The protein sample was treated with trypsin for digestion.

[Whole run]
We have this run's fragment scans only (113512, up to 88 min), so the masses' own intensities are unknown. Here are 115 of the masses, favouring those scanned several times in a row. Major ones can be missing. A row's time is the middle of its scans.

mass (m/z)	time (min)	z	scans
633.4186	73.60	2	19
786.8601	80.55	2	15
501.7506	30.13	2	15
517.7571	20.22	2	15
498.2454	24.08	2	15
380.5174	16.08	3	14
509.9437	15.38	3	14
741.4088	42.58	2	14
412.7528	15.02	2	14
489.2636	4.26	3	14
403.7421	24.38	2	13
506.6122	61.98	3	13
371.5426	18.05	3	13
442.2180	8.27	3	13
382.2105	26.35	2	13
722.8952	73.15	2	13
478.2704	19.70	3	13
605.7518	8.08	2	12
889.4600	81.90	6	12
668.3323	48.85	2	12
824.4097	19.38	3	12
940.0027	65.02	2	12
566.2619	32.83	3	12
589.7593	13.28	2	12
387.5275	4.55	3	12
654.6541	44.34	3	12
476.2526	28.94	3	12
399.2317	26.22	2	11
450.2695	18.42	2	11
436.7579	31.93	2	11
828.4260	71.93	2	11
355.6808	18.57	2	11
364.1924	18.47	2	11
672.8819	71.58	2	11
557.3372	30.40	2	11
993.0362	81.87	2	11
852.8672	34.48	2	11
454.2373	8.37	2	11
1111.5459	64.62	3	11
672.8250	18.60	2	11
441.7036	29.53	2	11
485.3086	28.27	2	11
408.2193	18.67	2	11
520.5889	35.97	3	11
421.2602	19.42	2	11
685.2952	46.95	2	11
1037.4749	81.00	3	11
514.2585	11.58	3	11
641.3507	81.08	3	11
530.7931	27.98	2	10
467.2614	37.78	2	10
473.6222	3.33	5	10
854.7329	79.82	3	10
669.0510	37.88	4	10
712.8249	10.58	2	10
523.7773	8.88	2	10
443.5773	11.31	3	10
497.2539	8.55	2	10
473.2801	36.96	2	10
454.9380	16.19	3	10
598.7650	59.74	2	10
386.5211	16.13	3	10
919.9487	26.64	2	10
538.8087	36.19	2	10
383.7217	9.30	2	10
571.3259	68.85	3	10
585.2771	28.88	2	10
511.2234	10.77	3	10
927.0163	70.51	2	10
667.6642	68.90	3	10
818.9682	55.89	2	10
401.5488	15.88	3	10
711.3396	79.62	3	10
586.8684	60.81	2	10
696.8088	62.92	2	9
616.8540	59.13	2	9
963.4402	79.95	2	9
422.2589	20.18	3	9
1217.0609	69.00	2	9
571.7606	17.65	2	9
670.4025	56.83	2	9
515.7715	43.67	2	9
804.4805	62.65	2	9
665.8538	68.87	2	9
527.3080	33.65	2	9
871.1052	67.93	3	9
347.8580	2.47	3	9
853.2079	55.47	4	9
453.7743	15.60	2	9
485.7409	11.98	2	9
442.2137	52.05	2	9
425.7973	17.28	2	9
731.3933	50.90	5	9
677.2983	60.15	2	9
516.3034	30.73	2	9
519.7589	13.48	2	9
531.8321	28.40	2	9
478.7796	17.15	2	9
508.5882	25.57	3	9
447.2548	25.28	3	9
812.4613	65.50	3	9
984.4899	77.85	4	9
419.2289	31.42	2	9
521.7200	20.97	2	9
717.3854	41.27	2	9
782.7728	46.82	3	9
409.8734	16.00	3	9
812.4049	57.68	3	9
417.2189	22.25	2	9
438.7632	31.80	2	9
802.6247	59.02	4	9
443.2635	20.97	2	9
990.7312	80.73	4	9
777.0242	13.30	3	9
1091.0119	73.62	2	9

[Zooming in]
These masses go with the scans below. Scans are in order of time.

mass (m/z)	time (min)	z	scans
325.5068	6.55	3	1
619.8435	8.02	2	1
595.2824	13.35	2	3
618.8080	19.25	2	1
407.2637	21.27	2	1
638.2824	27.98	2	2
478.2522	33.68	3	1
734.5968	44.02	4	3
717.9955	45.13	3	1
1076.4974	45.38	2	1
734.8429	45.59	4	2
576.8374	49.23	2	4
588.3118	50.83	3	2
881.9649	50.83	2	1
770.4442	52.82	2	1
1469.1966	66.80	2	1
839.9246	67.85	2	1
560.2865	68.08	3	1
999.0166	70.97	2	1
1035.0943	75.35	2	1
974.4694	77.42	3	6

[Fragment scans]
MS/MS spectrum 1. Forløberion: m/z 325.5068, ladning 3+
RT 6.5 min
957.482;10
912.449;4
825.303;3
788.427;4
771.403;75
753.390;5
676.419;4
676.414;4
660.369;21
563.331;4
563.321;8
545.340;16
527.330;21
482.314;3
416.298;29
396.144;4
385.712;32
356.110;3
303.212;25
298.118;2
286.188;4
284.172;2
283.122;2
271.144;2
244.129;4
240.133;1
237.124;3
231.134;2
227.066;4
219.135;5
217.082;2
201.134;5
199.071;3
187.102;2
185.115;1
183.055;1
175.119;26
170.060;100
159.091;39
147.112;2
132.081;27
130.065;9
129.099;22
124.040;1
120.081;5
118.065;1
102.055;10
Candidate: WQDELKR (confidence 0.99)
Marked peaks:
- 102.06: imm. E
- 159.09: imm. W
- 175.12: y1
- 286.19: y2-NH3
- 298.12: b2-NH3
- 303.21: y2
- 385.71: y6-H2O(2+)
- 416.30: y3
- 527.33: y4-H2O
- 545.34: y4
- 660.37: y5
- 771.40: y6-NH3
- 788.43: y6

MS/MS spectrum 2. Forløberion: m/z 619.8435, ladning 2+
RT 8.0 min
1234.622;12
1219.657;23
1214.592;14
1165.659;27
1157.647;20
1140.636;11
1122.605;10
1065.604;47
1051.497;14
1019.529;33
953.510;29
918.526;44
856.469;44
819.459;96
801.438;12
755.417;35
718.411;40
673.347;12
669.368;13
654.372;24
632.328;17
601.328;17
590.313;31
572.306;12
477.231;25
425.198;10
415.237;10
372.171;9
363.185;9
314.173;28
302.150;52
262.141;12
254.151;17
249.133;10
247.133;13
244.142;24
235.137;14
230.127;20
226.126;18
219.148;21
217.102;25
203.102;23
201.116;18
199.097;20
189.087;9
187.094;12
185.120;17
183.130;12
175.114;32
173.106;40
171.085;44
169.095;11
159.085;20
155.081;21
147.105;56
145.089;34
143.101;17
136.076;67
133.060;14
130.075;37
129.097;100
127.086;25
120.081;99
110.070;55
Candidate: ATFVTKINTDK selected as M+1 (confidence 0.99)
Marked peaks:
- 120.08: imm. F
- 155.08: b2-H2O
- 262.14: y2
- 302.15: b3-H2O
- 363.19: y3
- 477.23: y4
- 572.31: y5-H2O
- 590.31: y5
- 718.41: y6
- 801.44: y7-H2O
- 819.46: y7
- 918.53: y8
- 1065.60: y9

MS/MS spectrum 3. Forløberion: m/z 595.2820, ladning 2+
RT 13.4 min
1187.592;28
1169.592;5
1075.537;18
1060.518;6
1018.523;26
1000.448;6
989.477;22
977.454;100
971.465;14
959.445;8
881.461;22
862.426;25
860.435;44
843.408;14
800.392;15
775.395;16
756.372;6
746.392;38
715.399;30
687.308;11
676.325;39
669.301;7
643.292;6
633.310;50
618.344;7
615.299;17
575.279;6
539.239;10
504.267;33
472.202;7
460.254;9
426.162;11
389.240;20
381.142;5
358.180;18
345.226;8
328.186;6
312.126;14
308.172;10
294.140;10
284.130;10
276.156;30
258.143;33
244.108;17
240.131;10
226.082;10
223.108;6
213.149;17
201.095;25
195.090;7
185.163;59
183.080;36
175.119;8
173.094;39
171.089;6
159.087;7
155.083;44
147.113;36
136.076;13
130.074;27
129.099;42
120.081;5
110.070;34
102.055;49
Candidate: EAENLEDIEK (confidence 0.99)
Marked peaks:
- 102.06: a1
- 147.11: y1
- 173.09: a2
- 258.14: y2-H2O
- 276.16: y2
- 389.24: y3
- 426.16: b4-H2O
- 472.20: int(NLED)
- 504.27: y4
- 615.30: y5-H2O
- 633.31: y5
- 746.39: y6
- 843.41: y7-NH3
- 860.44: y7
- 971.47: y8-H2O
- 989.48: y8
- 1060.52: y9

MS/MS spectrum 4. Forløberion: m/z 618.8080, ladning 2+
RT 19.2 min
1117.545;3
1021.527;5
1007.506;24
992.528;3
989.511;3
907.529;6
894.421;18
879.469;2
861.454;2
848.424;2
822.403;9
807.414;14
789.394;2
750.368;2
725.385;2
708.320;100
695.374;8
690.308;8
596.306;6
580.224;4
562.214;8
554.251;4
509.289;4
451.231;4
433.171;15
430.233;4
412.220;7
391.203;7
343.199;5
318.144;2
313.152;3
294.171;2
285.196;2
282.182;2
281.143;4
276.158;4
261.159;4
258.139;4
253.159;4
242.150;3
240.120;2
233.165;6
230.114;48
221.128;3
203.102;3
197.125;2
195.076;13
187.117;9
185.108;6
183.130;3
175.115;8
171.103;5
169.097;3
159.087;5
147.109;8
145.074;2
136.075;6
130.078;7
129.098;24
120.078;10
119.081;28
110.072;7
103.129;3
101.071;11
Candidate: TQLSVPGYDEK (confidence 0.99)
Marked peaks:
- 101.07: imm. Q
- 136.08: imm. Y
- 230.11: b2
- 242.15: int(QL)
- 276.16: y2
- 318.14: int(PGY)
- 343.20: b3
- 412.22: b4-H2O
- 430.23: b4
- 433.17: int(PGYD)
- 554.25: y4
- 562.21: int(PGYDE)
- 690.31: y6-H2O
- 708.32: y6
- 894.42: y8
- 1007.51: y9
- 1117.55: y10-H2O

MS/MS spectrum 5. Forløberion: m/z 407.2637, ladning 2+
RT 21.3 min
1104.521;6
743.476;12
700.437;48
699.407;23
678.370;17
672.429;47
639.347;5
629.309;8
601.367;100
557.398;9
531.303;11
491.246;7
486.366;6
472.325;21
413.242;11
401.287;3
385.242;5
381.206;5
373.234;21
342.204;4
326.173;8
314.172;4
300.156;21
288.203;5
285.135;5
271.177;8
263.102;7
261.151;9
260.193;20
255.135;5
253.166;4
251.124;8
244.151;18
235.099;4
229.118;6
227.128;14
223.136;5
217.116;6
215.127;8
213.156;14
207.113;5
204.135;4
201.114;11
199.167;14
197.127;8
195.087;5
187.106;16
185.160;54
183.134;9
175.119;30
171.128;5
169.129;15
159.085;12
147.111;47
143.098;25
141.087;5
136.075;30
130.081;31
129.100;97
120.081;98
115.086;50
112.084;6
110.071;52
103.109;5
Candidate: IVEALIR (confidence 0.99)
Marked peaks:
- 175.12: y1
- 271.18: y2-NH3
- 288.20: y2
- 300.16: int(VEA)
- 314.17: int(EAL)
- 342.20: b3
- 385.24: a4
- 401.29: y3
- 413.24: b4
- 472.33: y4
- 601.37: y5
- 700.44: y6

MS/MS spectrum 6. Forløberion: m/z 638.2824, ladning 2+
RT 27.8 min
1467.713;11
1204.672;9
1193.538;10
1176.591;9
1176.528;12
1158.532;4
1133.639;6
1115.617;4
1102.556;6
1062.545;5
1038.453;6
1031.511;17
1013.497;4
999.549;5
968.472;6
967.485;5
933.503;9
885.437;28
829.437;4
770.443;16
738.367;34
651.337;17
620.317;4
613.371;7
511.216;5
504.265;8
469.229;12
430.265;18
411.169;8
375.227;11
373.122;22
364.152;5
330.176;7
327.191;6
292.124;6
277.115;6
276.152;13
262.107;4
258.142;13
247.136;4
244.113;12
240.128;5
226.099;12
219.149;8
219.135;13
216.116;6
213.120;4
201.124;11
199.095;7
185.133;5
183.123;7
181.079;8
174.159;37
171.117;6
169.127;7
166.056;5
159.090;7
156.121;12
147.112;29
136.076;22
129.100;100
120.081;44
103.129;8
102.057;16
Candidate: ENM(ox)FSFEVEK (confidence 0.99)
Marked peaks:
- 102.06: a1
- 120.08: imm. F
- 147.11: y1
- 258.14: y2-H2O
- 276.15: y2
- 364.15: int(SFE)
- 373.12: b3-H2O
- 375.23: y3
- 504.27: y4
- 511.22: int(FSFE)
- 651.34: y5
- 738.37: y6
- 885.44: y7
- 968.47: y8-CH4SO
Apparently also in the isolation window: LSFVYQNEYPKDPVSK/3 at m/z 638.66, with b2 201.12, y4 430.27, y7 770.44, y8 933.50, y9 1062.55, y10 1176.59, y12 1467.71

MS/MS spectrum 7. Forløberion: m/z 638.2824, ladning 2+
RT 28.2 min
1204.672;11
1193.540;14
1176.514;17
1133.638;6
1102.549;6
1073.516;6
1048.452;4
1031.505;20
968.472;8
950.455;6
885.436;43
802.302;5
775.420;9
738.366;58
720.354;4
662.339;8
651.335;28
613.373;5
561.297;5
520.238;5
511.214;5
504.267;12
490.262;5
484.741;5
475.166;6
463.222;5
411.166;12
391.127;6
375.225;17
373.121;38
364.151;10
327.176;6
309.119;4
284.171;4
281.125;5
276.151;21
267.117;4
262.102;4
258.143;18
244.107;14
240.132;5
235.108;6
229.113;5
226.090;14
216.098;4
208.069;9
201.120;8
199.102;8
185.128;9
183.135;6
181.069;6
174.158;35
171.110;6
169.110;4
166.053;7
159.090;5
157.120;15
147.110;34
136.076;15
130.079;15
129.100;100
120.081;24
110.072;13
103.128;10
The same precursor as scan 6 and at about the same time. Recurring here: that scan's y1, y2, y3, y4, y5, y6 and y7.
Candidate: ENM(ox)FSFEVEK (confidence 0.99)
Marked peaks:
- 120.08: imm. F
- 147.11: y1
- 216.10: a2
- 258.14: y2-H2O
- 276.15: y2
- 364.15: int(SFE)
- 373.12: b3-H2O
- 375.23: y3
- 391.13: b3
- 463.22: int(SFEV)
- 504.27: y4
- 651.34: y5
- 720.35: y6-H2O
- 738.37: y6
- 885.44: y7
- 968.47: y8-CH4SO

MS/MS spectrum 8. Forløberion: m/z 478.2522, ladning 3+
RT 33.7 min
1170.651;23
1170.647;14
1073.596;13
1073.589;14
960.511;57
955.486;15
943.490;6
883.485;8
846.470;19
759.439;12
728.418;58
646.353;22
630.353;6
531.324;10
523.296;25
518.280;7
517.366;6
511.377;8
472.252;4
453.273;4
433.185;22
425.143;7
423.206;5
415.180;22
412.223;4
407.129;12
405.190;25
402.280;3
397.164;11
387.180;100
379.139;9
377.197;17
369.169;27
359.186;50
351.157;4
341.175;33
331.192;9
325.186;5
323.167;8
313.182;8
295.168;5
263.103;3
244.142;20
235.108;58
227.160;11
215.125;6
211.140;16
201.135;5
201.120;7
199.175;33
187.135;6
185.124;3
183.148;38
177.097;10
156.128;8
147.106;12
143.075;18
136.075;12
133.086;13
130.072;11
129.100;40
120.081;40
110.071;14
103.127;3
Candidate: DFPLNSIDEVKR (confidence 0.99)
Marked peaks:
- 120.08: imm. F
- 235.11: a2
- 263.10: b2
- 325.19: int(PLN)
- 402.28: y3
- 472.25: p-H2O(3+)
- 531.32: y4
- 646.35: y5
- 759.44: y6
- 846.47: y7
- 943.49: y8-NH3
- 960.51: y8
- 1073.60: y9
- 1170.65: y10

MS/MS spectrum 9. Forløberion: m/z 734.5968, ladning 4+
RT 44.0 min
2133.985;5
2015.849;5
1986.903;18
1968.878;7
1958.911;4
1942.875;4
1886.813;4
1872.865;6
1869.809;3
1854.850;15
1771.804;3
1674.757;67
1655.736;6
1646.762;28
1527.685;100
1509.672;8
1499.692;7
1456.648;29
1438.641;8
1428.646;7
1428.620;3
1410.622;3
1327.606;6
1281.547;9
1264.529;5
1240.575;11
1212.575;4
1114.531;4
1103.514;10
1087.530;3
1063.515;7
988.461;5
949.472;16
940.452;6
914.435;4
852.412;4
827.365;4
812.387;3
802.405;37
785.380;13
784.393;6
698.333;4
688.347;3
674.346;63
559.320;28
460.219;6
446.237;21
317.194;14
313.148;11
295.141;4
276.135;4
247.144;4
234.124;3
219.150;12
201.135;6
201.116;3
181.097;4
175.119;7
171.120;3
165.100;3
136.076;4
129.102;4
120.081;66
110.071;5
Candidate: FVQDAHELYHSEAFPTNFQDLEAAR (confidence 0.99)
Marked peaks:
- 110.07: imm. H
- 120.08: imm. F
- 136.08: imm. Y
- 175.12: y1
- 219.15: a2
- 247.14: b2
- 276.14: int(FQ)
- 295.14: int(PTN-H2O)
- 313.15: int(PTN)
- 317.19: y3
- 446.24: y4
- 460.22: int(FPTN)
- 559.32: y5
- 674.35: y6
- 784.39: y7-H2O
- 785.38: y7-NH3
- 802.41: y7
- 827.37: b7
- 940.45: b8
- 949.47: y8
- 1063.52: y9
- 1103.51: b9
- 1212.58: a10
- 1240.58: b10
- 1327.61: b11
- 1428.65: a12
- 1438.64: b12-H2O
- 1456.65: b12
- 1499.69: a13
- 1509.67: b13-H2O
- 1527.69: b13
- 1646.76: a14
- 1674.76: b14
- 1771.80: b15
- 1854.85: b16-H2O
- 1872.87: b16
- 1958.91: a17
- 1968.88: b17-H2O
- 1986.90: b17

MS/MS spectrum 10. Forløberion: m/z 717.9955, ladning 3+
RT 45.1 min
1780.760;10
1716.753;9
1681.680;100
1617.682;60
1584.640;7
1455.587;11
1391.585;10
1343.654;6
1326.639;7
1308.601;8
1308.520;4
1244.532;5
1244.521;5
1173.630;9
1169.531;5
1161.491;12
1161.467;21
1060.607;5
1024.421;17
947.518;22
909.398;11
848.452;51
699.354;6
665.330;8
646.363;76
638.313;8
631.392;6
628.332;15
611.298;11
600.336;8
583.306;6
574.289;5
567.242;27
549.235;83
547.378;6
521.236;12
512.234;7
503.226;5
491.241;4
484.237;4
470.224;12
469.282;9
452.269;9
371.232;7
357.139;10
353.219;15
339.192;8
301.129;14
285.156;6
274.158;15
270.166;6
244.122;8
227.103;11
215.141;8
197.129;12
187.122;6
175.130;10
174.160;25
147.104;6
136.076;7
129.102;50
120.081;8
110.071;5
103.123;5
Candidate: GVITVPEFM(ox)HDEDDFEVR selected as M+1 (confidence 0.99)
Marked peaks:
- 110.07: imm. H
- 120.08: imm. F
- 129.10: a2
- 353.22: b4-H2O
- 371.23: b4
- 665.33: y5
- 909.40: y7
- 1024.42: y8
- 1161.49: y9
- 1244.52: y10-CH4SO
- 1308.52: y10
- 1391.59: y11-CH4SO
- 1455.59: y11
- 1584.64: y12
- 1617.68: y13-CH4SO
- 1681.68: y13
- 1716.75: y14-CH4SO
- 1780.76: y14

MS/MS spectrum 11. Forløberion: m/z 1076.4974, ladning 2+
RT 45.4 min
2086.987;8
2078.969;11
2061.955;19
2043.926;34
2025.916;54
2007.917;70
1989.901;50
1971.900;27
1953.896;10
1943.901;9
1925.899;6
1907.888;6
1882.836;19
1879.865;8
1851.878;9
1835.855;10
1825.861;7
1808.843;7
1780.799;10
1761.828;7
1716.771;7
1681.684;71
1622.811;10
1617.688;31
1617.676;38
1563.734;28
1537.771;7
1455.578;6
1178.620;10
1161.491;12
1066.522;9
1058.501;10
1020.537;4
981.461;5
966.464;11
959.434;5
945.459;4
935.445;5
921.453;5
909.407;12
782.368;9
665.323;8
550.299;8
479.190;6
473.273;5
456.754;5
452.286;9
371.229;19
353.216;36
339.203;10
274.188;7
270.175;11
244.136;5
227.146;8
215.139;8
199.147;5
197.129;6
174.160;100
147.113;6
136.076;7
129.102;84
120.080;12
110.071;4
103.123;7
Candidate: GVITVPEFM(ox)HDEDDFEVR selected as M+1 (confidence 0.85); else other (confidence 0.15)
Marked peaks:
- 110.07: imm. H
- 120.08: imm. F
- 129.10: a2
- 274.19: y2
- 353.22: b4-H2O
- 371.23: b4
- 452.29: b5-H2O
- 550.30: y4
- 665.32: y5
- 909.41: y7
- 1161.49: y9
- 1455.58: y11
- 1617.69: y13-CH4SO
- 1681.68: y13

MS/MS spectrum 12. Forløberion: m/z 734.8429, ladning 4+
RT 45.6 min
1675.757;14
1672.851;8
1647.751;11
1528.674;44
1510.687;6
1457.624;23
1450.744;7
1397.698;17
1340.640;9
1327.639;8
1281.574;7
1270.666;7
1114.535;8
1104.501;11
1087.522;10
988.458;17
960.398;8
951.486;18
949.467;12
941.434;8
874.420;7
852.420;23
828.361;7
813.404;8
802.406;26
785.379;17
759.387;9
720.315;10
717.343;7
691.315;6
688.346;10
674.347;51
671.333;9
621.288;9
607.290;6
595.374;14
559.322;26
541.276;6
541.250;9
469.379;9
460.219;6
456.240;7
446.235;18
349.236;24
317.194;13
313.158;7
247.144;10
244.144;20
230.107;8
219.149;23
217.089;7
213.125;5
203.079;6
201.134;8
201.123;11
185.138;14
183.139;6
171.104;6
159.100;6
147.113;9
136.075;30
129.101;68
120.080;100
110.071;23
Compared with scan 9, the neutral mass is about 0.98 Da heavier. Shared peaks include that scan's b2, y3, y4, y5, y6, y7 and y8. Shifted by that mass: scan 9's b7 to 828.36, b8 to 941.43, b9 to 1104.50, b12 to 1457.62, b13 to 1528.67.
Candidate: FVQ(deam)DAHELYHSEAFPTNFQDLEAAR (confidence 0.80); else other (confidence 0.20)
Marked peaks:
- 110.07: imm. H
- 120.08: imm. F
- 136.08: imm. Y
- 159.10: y3(2+)
- 219.15: a2
- 247.14: b2
- 317.19: y3
- 446.24: y4
- 460.22: int(FPTN)
- 559.32: y5
- 621.29: b10(2+)
- 674.35: y6
- 720.32: b12-H2O(2+)
- 785.38: y7-NH3
- 802.41: y7
- 828.36: b7
- 941.43: b8
- 949.47: y8
- 1104.50: b9
- 1457.62: b12
- 1510.69: b13-H2O
- 1528.67: b13
- 1647.75: a14
- 1675.76: b14

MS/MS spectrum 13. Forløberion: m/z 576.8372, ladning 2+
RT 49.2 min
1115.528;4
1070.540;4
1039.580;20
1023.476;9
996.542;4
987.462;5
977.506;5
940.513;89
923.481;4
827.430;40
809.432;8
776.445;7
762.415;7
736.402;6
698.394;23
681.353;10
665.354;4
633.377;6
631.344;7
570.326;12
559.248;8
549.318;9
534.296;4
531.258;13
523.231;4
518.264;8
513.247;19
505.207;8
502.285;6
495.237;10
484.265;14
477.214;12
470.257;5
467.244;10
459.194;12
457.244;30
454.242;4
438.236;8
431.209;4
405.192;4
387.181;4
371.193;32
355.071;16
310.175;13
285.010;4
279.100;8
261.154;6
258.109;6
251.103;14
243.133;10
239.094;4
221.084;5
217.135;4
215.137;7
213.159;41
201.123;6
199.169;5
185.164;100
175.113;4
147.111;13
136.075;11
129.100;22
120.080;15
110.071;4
Candidate: IVIEQIFYK (confidence 0.99)
Marked peaks:
- 120.08: imm. F
- 136.08: imm. Y
- 147.11: y1
- 185.16: a2
- 213.16: b2
- 215.14: int(IE-CO)
- 243.13: int(IE)
- 258.11: int(EQ)
- 310.18: y2
- 371.19: int(IEQ)
- 457.24: y3
- 470.26: int(VIEQ)
- 518.26: int(EQIF)
- 570.33: y4
- 681.35: y5-NH3
- 827.43: y6
- 923.48: y7-NH3
- 940.51: y7
- 1039.58: y8

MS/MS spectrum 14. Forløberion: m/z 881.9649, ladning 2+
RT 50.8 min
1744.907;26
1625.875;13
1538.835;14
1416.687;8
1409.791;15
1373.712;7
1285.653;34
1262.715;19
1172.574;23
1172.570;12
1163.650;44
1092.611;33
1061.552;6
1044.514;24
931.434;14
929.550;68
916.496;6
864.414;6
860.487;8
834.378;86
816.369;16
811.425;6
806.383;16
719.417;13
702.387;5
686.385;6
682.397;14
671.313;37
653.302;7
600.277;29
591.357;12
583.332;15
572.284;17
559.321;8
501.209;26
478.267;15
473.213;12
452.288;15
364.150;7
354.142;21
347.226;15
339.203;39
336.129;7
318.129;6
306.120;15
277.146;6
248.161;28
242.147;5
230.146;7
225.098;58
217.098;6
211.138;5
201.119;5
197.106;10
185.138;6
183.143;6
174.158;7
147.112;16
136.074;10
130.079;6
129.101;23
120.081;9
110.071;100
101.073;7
Candidate: HSEFVAYPIQLMVTK (confidence 0.99)
Marked peaks:
- 110.07: imm. H
- 120.08: imm. F
- 129.10: y1-H2O
- 136.07: imm. Y
- 147.11: y1
- 197.11: a2
- 225.10: b2
- 230.15: y2-H2O
- 248.16: y2
- 336.13: b3-H2O
- 339.20: int(PIQ)
- 347.23: y3
- 354.14: b3
- 364.15: int(SEF)
- 452.29: int(PIQL)
- 473.21: a4
- 478.27: y4
- 501.21: b4
- 572.28: a5
- 591.36: y5
- 600.28: b5
- 653.30: b6-H2O
- 671.31: b6
- 682.40: int(PIQLMV)
- 702.39: y6-NH3
- 719.42: y6
- 806.38: a7
- 816.37: b7-H2O
- 834.38: b7
- 929.55: y8
- 931.43: b8
- 1044.51: b9
- 1092.61: y9
- 1163.65: y10
- 1172.57: b10
- 1262.72: y11
- 1285.65: b11
- 1409.79: y12
- 1416.69: b12
- 1538.84: y13
- 1625.88: y14

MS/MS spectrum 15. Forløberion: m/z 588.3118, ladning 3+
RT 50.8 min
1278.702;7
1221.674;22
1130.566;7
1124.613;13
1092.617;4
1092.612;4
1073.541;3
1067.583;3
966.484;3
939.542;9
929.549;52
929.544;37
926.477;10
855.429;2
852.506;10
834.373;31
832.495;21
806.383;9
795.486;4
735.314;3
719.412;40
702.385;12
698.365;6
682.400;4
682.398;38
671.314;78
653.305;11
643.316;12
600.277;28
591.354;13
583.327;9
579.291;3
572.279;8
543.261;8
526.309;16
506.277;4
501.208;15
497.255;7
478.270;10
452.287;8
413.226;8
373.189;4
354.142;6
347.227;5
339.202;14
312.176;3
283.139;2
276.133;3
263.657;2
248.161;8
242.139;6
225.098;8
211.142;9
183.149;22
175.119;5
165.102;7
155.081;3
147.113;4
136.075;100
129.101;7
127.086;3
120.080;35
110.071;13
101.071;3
Same neutral mass as scan 14, at another charge and at about the same time. The peaks in common include that scan's y1, y2, y3, y4, y5, y6, y8 and y9.
Candidate: HSEFVAYPIQLMVTK (confidence 0.99)
Marked peaks:
- 101.07: imm. Q
- 110.07: imm. H
- 120.08: imm. F
- 129.10: y1-H2O
- 136.08: imm. Y
- 147.11: y1
- 183.15: int(PI-CO)
- 211.14: int(PI)
- 225.10: b2
- 248.16: y2
- 339.20: int(PIQ)
- 347.23: y3
- 354.14: b3
- 373.19: int(QLM)
- 452.29: int(PIQL)
- 478.27: y4
- 501.21: b4
- 572.28: a5
- 583.33: int(PIQLM)
- 591.35: y5
- 600.28: b5
- 643.32: a6
- 653.31: b6-H2O
- 671.31: b6
- 682.40: int(PIQLMV)
- 702.39: y6-NH3
- 719.41: y6
- 806.38: a7
- 832.50: y7
- 834.37: b7
- 929.55: y8
- 1092.61: y9

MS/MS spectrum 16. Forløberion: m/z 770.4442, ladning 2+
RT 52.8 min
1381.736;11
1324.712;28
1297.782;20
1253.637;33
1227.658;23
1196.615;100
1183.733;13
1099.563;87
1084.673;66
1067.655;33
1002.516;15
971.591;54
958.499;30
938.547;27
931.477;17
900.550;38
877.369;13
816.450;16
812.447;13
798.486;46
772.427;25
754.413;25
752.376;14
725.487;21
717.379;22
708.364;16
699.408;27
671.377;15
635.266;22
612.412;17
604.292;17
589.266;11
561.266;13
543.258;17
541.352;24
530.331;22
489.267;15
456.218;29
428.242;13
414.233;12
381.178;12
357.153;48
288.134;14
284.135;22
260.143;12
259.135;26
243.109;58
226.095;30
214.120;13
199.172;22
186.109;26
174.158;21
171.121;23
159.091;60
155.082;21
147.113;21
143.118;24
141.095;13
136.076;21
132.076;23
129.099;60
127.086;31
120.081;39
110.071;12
Candidate: NQNVLASLAVANVVK (confidence 0.99)
Marked peaks:
- 147.11: y1
- 243.11: b2
- 357.15: b3
- 456.22: b4
- 530.33: y5
- 900.55: y9
- 971.59: y10
- 1067.66: y11-NH3
- 1084.67: y11
- 1183.73: y12
- 1297.78: y13
Apparently also in the isolation window: KVADSGITWVGPPADVIDAVGDK/3 at m/z 770.74, with b4 414.23, y5 489.27, y6 604.29, y7 717.38, y8 816.45, y9 931.48, b9 958.50, y10 1002.52, y11 1099.56, y12 1196.62, y13 1253.64

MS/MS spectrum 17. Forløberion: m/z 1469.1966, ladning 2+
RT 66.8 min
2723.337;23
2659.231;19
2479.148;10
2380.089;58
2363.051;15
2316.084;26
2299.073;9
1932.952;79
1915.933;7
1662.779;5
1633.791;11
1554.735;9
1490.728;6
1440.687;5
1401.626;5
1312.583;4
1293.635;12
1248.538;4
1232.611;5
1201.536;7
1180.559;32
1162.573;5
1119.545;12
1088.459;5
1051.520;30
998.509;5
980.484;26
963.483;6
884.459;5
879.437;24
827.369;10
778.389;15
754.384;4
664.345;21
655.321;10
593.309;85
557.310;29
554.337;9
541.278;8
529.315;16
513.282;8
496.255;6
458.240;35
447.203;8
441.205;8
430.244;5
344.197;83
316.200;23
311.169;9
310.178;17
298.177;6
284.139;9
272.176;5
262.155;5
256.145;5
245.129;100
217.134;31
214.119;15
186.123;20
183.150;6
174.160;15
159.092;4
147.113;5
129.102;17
Candidate: NVPFVPISGWNGDNM(ox)IEATTNAPWYK (confidence 0.99)
Marked peaks:
- 129.10: y1-H2O
- 147.11: y1
- 159.09: imm. W
- 186.12: a2
- 214.12: b2
- 298.18: int(PIS)
- 310.18: y2
- 311.17: b3
- 344.20: int(VPF)
- 430.24: a4
- 447.20: int(PWY)
- 458.24: b4
- 496.26: y3
- 529.32: a5
- 541.28: int(PISGW)
- 554.34: int(PFVPI)
- 557.31: b5
- 593.31: y4
- 655.32: int(PISGWN)
- 664.35: y5
- 778.39: y6
- 879.44: y7
- 980.48: y8
- 1051.52: y9
- 1180.56: y10
- 1293.64: y11
- 1440.69: y12
- 1490.73: y13-CH4SO
- 1554.74: y13
- 1662.78: y15-CH4SO

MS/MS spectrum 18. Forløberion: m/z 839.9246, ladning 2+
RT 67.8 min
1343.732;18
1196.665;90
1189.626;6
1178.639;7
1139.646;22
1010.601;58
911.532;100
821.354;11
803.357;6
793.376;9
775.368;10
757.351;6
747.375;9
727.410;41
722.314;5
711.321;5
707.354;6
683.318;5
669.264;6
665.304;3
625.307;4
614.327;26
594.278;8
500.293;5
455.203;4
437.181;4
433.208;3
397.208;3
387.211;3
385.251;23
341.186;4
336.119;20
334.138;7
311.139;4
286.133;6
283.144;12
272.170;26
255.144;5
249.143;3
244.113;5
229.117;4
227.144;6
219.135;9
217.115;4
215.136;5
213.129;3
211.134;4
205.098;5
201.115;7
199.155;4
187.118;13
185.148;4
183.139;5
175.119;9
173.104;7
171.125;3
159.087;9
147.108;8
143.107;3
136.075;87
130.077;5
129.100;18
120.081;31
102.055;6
Candidate: GDYFGEVALLNDLPR (confidence 0.99)
Marked peaks:
- 102.06: imm. E
- 120.08: imm. F
- 136.08: imm. Y
- 175.12: y1
- 205.10: int(FG)
- 229.12: int(EV)
- 255.14: y2-NH3
- 272.17: y2
- 283.14: int(YF-CO)
- 311.14: int(YF)
- 334.14: int(FGE)
- 336.12: b3
- 433.21: int(FGEV)
- 614.33: y5
- 727.41: y6
- 821.35: b8-H2O
- 911.53: y8
- 1010.60: y9
- 1139.65: y10
- 1196.67: y11
- 1343.73: y12

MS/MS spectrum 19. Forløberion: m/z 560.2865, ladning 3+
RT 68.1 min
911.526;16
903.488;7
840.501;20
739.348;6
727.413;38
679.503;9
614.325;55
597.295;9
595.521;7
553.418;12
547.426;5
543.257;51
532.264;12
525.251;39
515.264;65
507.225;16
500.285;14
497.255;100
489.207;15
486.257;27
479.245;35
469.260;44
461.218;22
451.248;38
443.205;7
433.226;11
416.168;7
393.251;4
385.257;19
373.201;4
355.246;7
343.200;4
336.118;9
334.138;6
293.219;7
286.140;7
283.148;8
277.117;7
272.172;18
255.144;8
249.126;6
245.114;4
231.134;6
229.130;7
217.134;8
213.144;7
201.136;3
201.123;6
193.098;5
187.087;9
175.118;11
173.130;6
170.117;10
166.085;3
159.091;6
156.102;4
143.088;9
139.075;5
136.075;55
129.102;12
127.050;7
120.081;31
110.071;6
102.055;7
Same neutral mass as scan 18, in a different charge state and at about the same time. The peaks in common include that scan's b3, y1, y2, y5, y6 and y8.
Candidate: GDYFGEVALLNDLPR (confidence 0.99)
Marked peaks:
- 102.06: imm. E
- 120.08: imm. F
- 136.08: imm. Y
- 175.12: y1
- 255.14: y2-NH3
- 272.17: y2
- 286.14: int(GEV)
- 334.14: int(FGE)
- 336.12: b3
- 385.26: y3
- 500.29: y4
- 597.30: y5-NH3
- 614.33: y5
- 727.41: y6
- 840.50: y7
- 911.53: y8

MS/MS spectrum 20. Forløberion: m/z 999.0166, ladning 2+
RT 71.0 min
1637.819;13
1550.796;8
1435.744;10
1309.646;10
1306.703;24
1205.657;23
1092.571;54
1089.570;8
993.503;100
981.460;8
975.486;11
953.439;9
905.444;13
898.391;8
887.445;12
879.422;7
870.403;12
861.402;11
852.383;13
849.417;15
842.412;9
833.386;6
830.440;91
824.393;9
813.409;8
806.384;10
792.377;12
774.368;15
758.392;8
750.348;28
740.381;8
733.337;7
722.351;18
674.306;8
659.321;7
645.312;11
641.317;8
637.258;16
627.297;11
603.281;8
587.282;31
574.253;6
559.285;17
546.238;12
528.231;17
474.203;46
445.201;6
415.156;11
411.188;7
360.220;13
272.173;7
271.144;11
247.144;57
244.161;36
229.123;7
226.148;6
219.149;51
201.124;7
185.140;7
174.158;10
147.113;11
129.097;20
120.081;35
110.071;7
Candidate: FVLSDETLVYPFNDIPK (confidence 0.99)
Marked peaks:
- 120.08: imm. F
- 147.11: y1
- 201.12: int(LS)
- 219.15: a2
- 247.14: b2
- 587.28: int(PFNDI)
- 774.37: b7-H2O
- 792.38: b7
- 813.41: y7-NH3
- 830.44: y7
- 887.45: b8-H2O
- 975.49: y8-H2O
- 993.50: y8
- 1092.57: y9
- 1205.66: y10
- 1306.70: y11
- 1435.74: y12

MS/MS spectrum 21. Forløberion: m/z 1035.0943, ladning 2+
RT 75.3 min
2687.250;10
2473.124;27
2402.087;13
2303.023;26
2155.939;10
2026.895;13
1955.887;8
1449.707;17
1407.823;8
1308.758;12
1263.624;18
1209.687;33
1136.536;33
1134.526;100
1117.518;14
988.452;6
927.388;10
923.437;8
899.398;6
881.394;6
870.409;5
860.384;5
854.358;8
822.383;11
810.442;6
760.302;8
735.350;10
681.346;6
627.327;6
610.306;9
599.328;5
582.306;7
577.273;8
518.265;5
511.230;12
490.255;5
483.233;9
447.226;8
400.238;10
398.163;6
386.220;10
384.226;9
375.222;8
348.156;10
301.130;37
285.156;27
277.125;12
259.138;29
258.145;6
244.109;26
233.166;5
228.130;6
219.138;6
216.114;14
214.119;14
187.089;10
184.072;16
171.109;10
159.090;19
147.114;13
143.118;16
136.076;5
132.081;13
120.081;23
Candidate: FIGTEIVVPDVSQLGLPGVK selected as M+1 (confidence 0.60); else SVQELGIRIPRPLGHGPSR (confidence 0.15); else other (confidence 0.25)
Marked peaks (best match):
- 120.08: imm. F
- 147.11: y1
- 233.17: a2
- 1209.69: y12
- 1308.76: y13
- 1407.82: y14

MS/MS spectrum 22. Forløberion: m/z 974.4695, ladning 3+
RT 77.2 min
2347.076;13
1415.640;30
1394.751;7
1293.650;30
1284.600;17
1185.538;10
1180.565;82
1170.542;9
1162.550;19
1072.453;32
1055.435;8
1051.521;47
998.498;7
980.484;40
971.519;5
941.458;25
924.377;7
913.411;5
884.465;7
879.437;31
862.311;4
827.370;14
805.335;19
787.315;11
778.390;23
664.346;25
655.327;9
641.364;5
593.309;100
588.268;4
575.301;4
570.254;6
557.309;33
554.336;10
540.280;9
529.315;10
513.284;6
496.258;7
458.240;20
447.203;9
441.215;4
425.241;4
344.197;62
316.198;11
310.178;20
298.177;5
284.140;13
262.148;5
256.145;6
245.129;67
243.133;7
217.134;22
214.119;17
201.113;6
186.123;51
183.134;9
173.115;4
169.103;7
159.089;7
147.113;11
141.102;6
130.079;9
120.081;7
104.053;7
Against scan 17, the neutral mass is about 15.99 Da lighter. Shared peaks include scan 17's y4, y5, y6, y7, y8, y9, y10 and y11.
Candidate: NVPFVPISGWNGDNMIEATTNAPWYK (confidence 0.99)
Marked peaks:
- 104.05: imm. M
- 120.08: imm. F
- 147.11: y1
- 159.09: imm. W
- 186.12: a2
- 214.12: b2
- 217.13: int(PF-CO)
- 243.13: int(IE)
- 245.13: int(PF)
- 256.15: int(PW-CO)
- 284.14: int(PW)
- 298.18: int(PIS)
- 310.18: y2
- 344.20: int(VPF)
- 441.22: b4-NH3
- 447.20: int(PWY)
- 458.24: b4
- 496.26: y3
- 529.32: a5
- 540.28: b5-NH3
- 554.34: int(PFVPI)
- 557.31: b5
- 575.30: y4-H2O
- 593.31: y4
- 641.36: int(PFVPIS)
- 664.35: y5
- 778.39: y6
- 879.44: y7
- 980.48: y8
- 1051.52: y9
- 1162.55: y10-H2O
- 1180.57: y10
- 1293.65: y11
- 2347.08: y21-H2O

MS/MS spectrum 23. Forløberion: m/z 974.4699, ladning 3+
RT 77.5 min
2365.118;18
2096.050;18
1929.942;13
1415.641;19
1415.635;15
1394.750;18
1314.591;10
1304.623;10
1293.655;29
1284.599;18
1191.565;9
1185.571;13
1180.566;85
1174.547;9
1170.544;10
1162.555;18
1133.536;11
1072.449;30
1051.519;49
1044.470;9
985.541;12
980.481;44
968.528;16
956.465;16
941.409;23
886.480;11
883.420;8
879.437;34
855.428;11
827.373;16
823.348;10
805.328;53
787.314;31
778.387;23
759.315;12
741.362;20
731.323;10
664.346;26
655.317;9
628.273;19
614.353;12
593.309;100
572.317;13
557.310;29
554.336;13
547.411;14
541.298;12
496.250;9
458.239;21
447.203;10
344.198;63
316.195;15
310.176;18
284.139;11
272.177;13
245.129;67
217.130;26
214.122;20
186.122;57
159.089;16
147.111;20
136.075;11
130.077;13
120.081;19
Same precursor as scan 22 and at about the same time. Recurring here: that scan's y4, y5, y6, y7, y8, y9, y10 and y11.
Candidate: NVPFVPISGWNGDNMIEATTNAPWYK (confidence 0.99)
Marked peaks:
- 120.08: imm. F
- 136.08: imm. Y
- 147.11: y1
- 186.12: a2
- 214.12: b2
- 245.13: int(PF)
- 284.14: int(PW)
- 310.18: y2
- 344.20: int(VPF)
- 447.20: int(PWY)
- 458.24: b4
- 496.25: y3
- 554.34: int(PFVPI)
- 557.31: b5
- 593.31: y4
- 655.32: int(PISGWN)
- 664.35: y5
- 778.39: y6
- 827.37: y14(2+)
- 879.44: y7
- 980.48: y8
- 1051.52: y9
- 1162.56: y10-H2O
- 1174.55: y21-NH3(2+)
- 1180.57: y10
- 1293.66: y11
- 2365.12: y21

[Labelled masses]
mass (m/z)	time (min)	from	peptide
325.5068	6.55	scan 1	WQDELKR
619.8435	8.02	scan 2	ATFVTKINTDK selected as M+1
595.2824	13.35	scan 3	EAENLEDIEK
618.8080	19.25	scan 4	TQLSVPGYDEK
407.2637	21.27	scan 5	IVEALIR
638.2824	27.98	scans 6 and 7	ENM(ox)FSFEVEK
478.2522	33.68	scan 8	DFPLNSIDEVKR
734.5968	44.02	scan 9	FVQDAHELYHSEAFPTNFQDLEAAR
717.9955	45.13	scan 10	GVITVPEFM(ox)HDEDDFEVR selected as M+1
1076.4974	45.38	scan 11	GVITVPEFM(ox)HDEDDFEVR selected as M+1
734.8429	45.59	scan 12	FVQ(deam)DAHELYHSEAFPTNFQDLEAAR (uncertain)
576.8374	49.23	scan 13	IVIEQIFYK
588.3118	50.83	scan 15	HSEFVAYPIQLMVTK
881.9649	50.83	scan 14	HSEFVAYPIQLMVTK
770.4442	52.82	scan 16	NQNVLASLAVANVVK
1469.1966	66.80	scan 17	NVPFVPISGWNGDNM(ox)IEATTNAPWYK
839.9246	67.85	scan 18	GDYFGEVALLNDLPR
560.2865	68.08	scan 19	GDYFGEVALLNDLPR
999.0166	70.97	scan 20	FVLSDETLVYPFNDIPK
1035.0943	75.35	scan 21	FIGTEIVVPDVSQLGLPGVK selected as M+1 (uncertain)
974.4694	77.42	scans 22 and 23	NVPFVPISGWNGDNMIEATTNAPWYK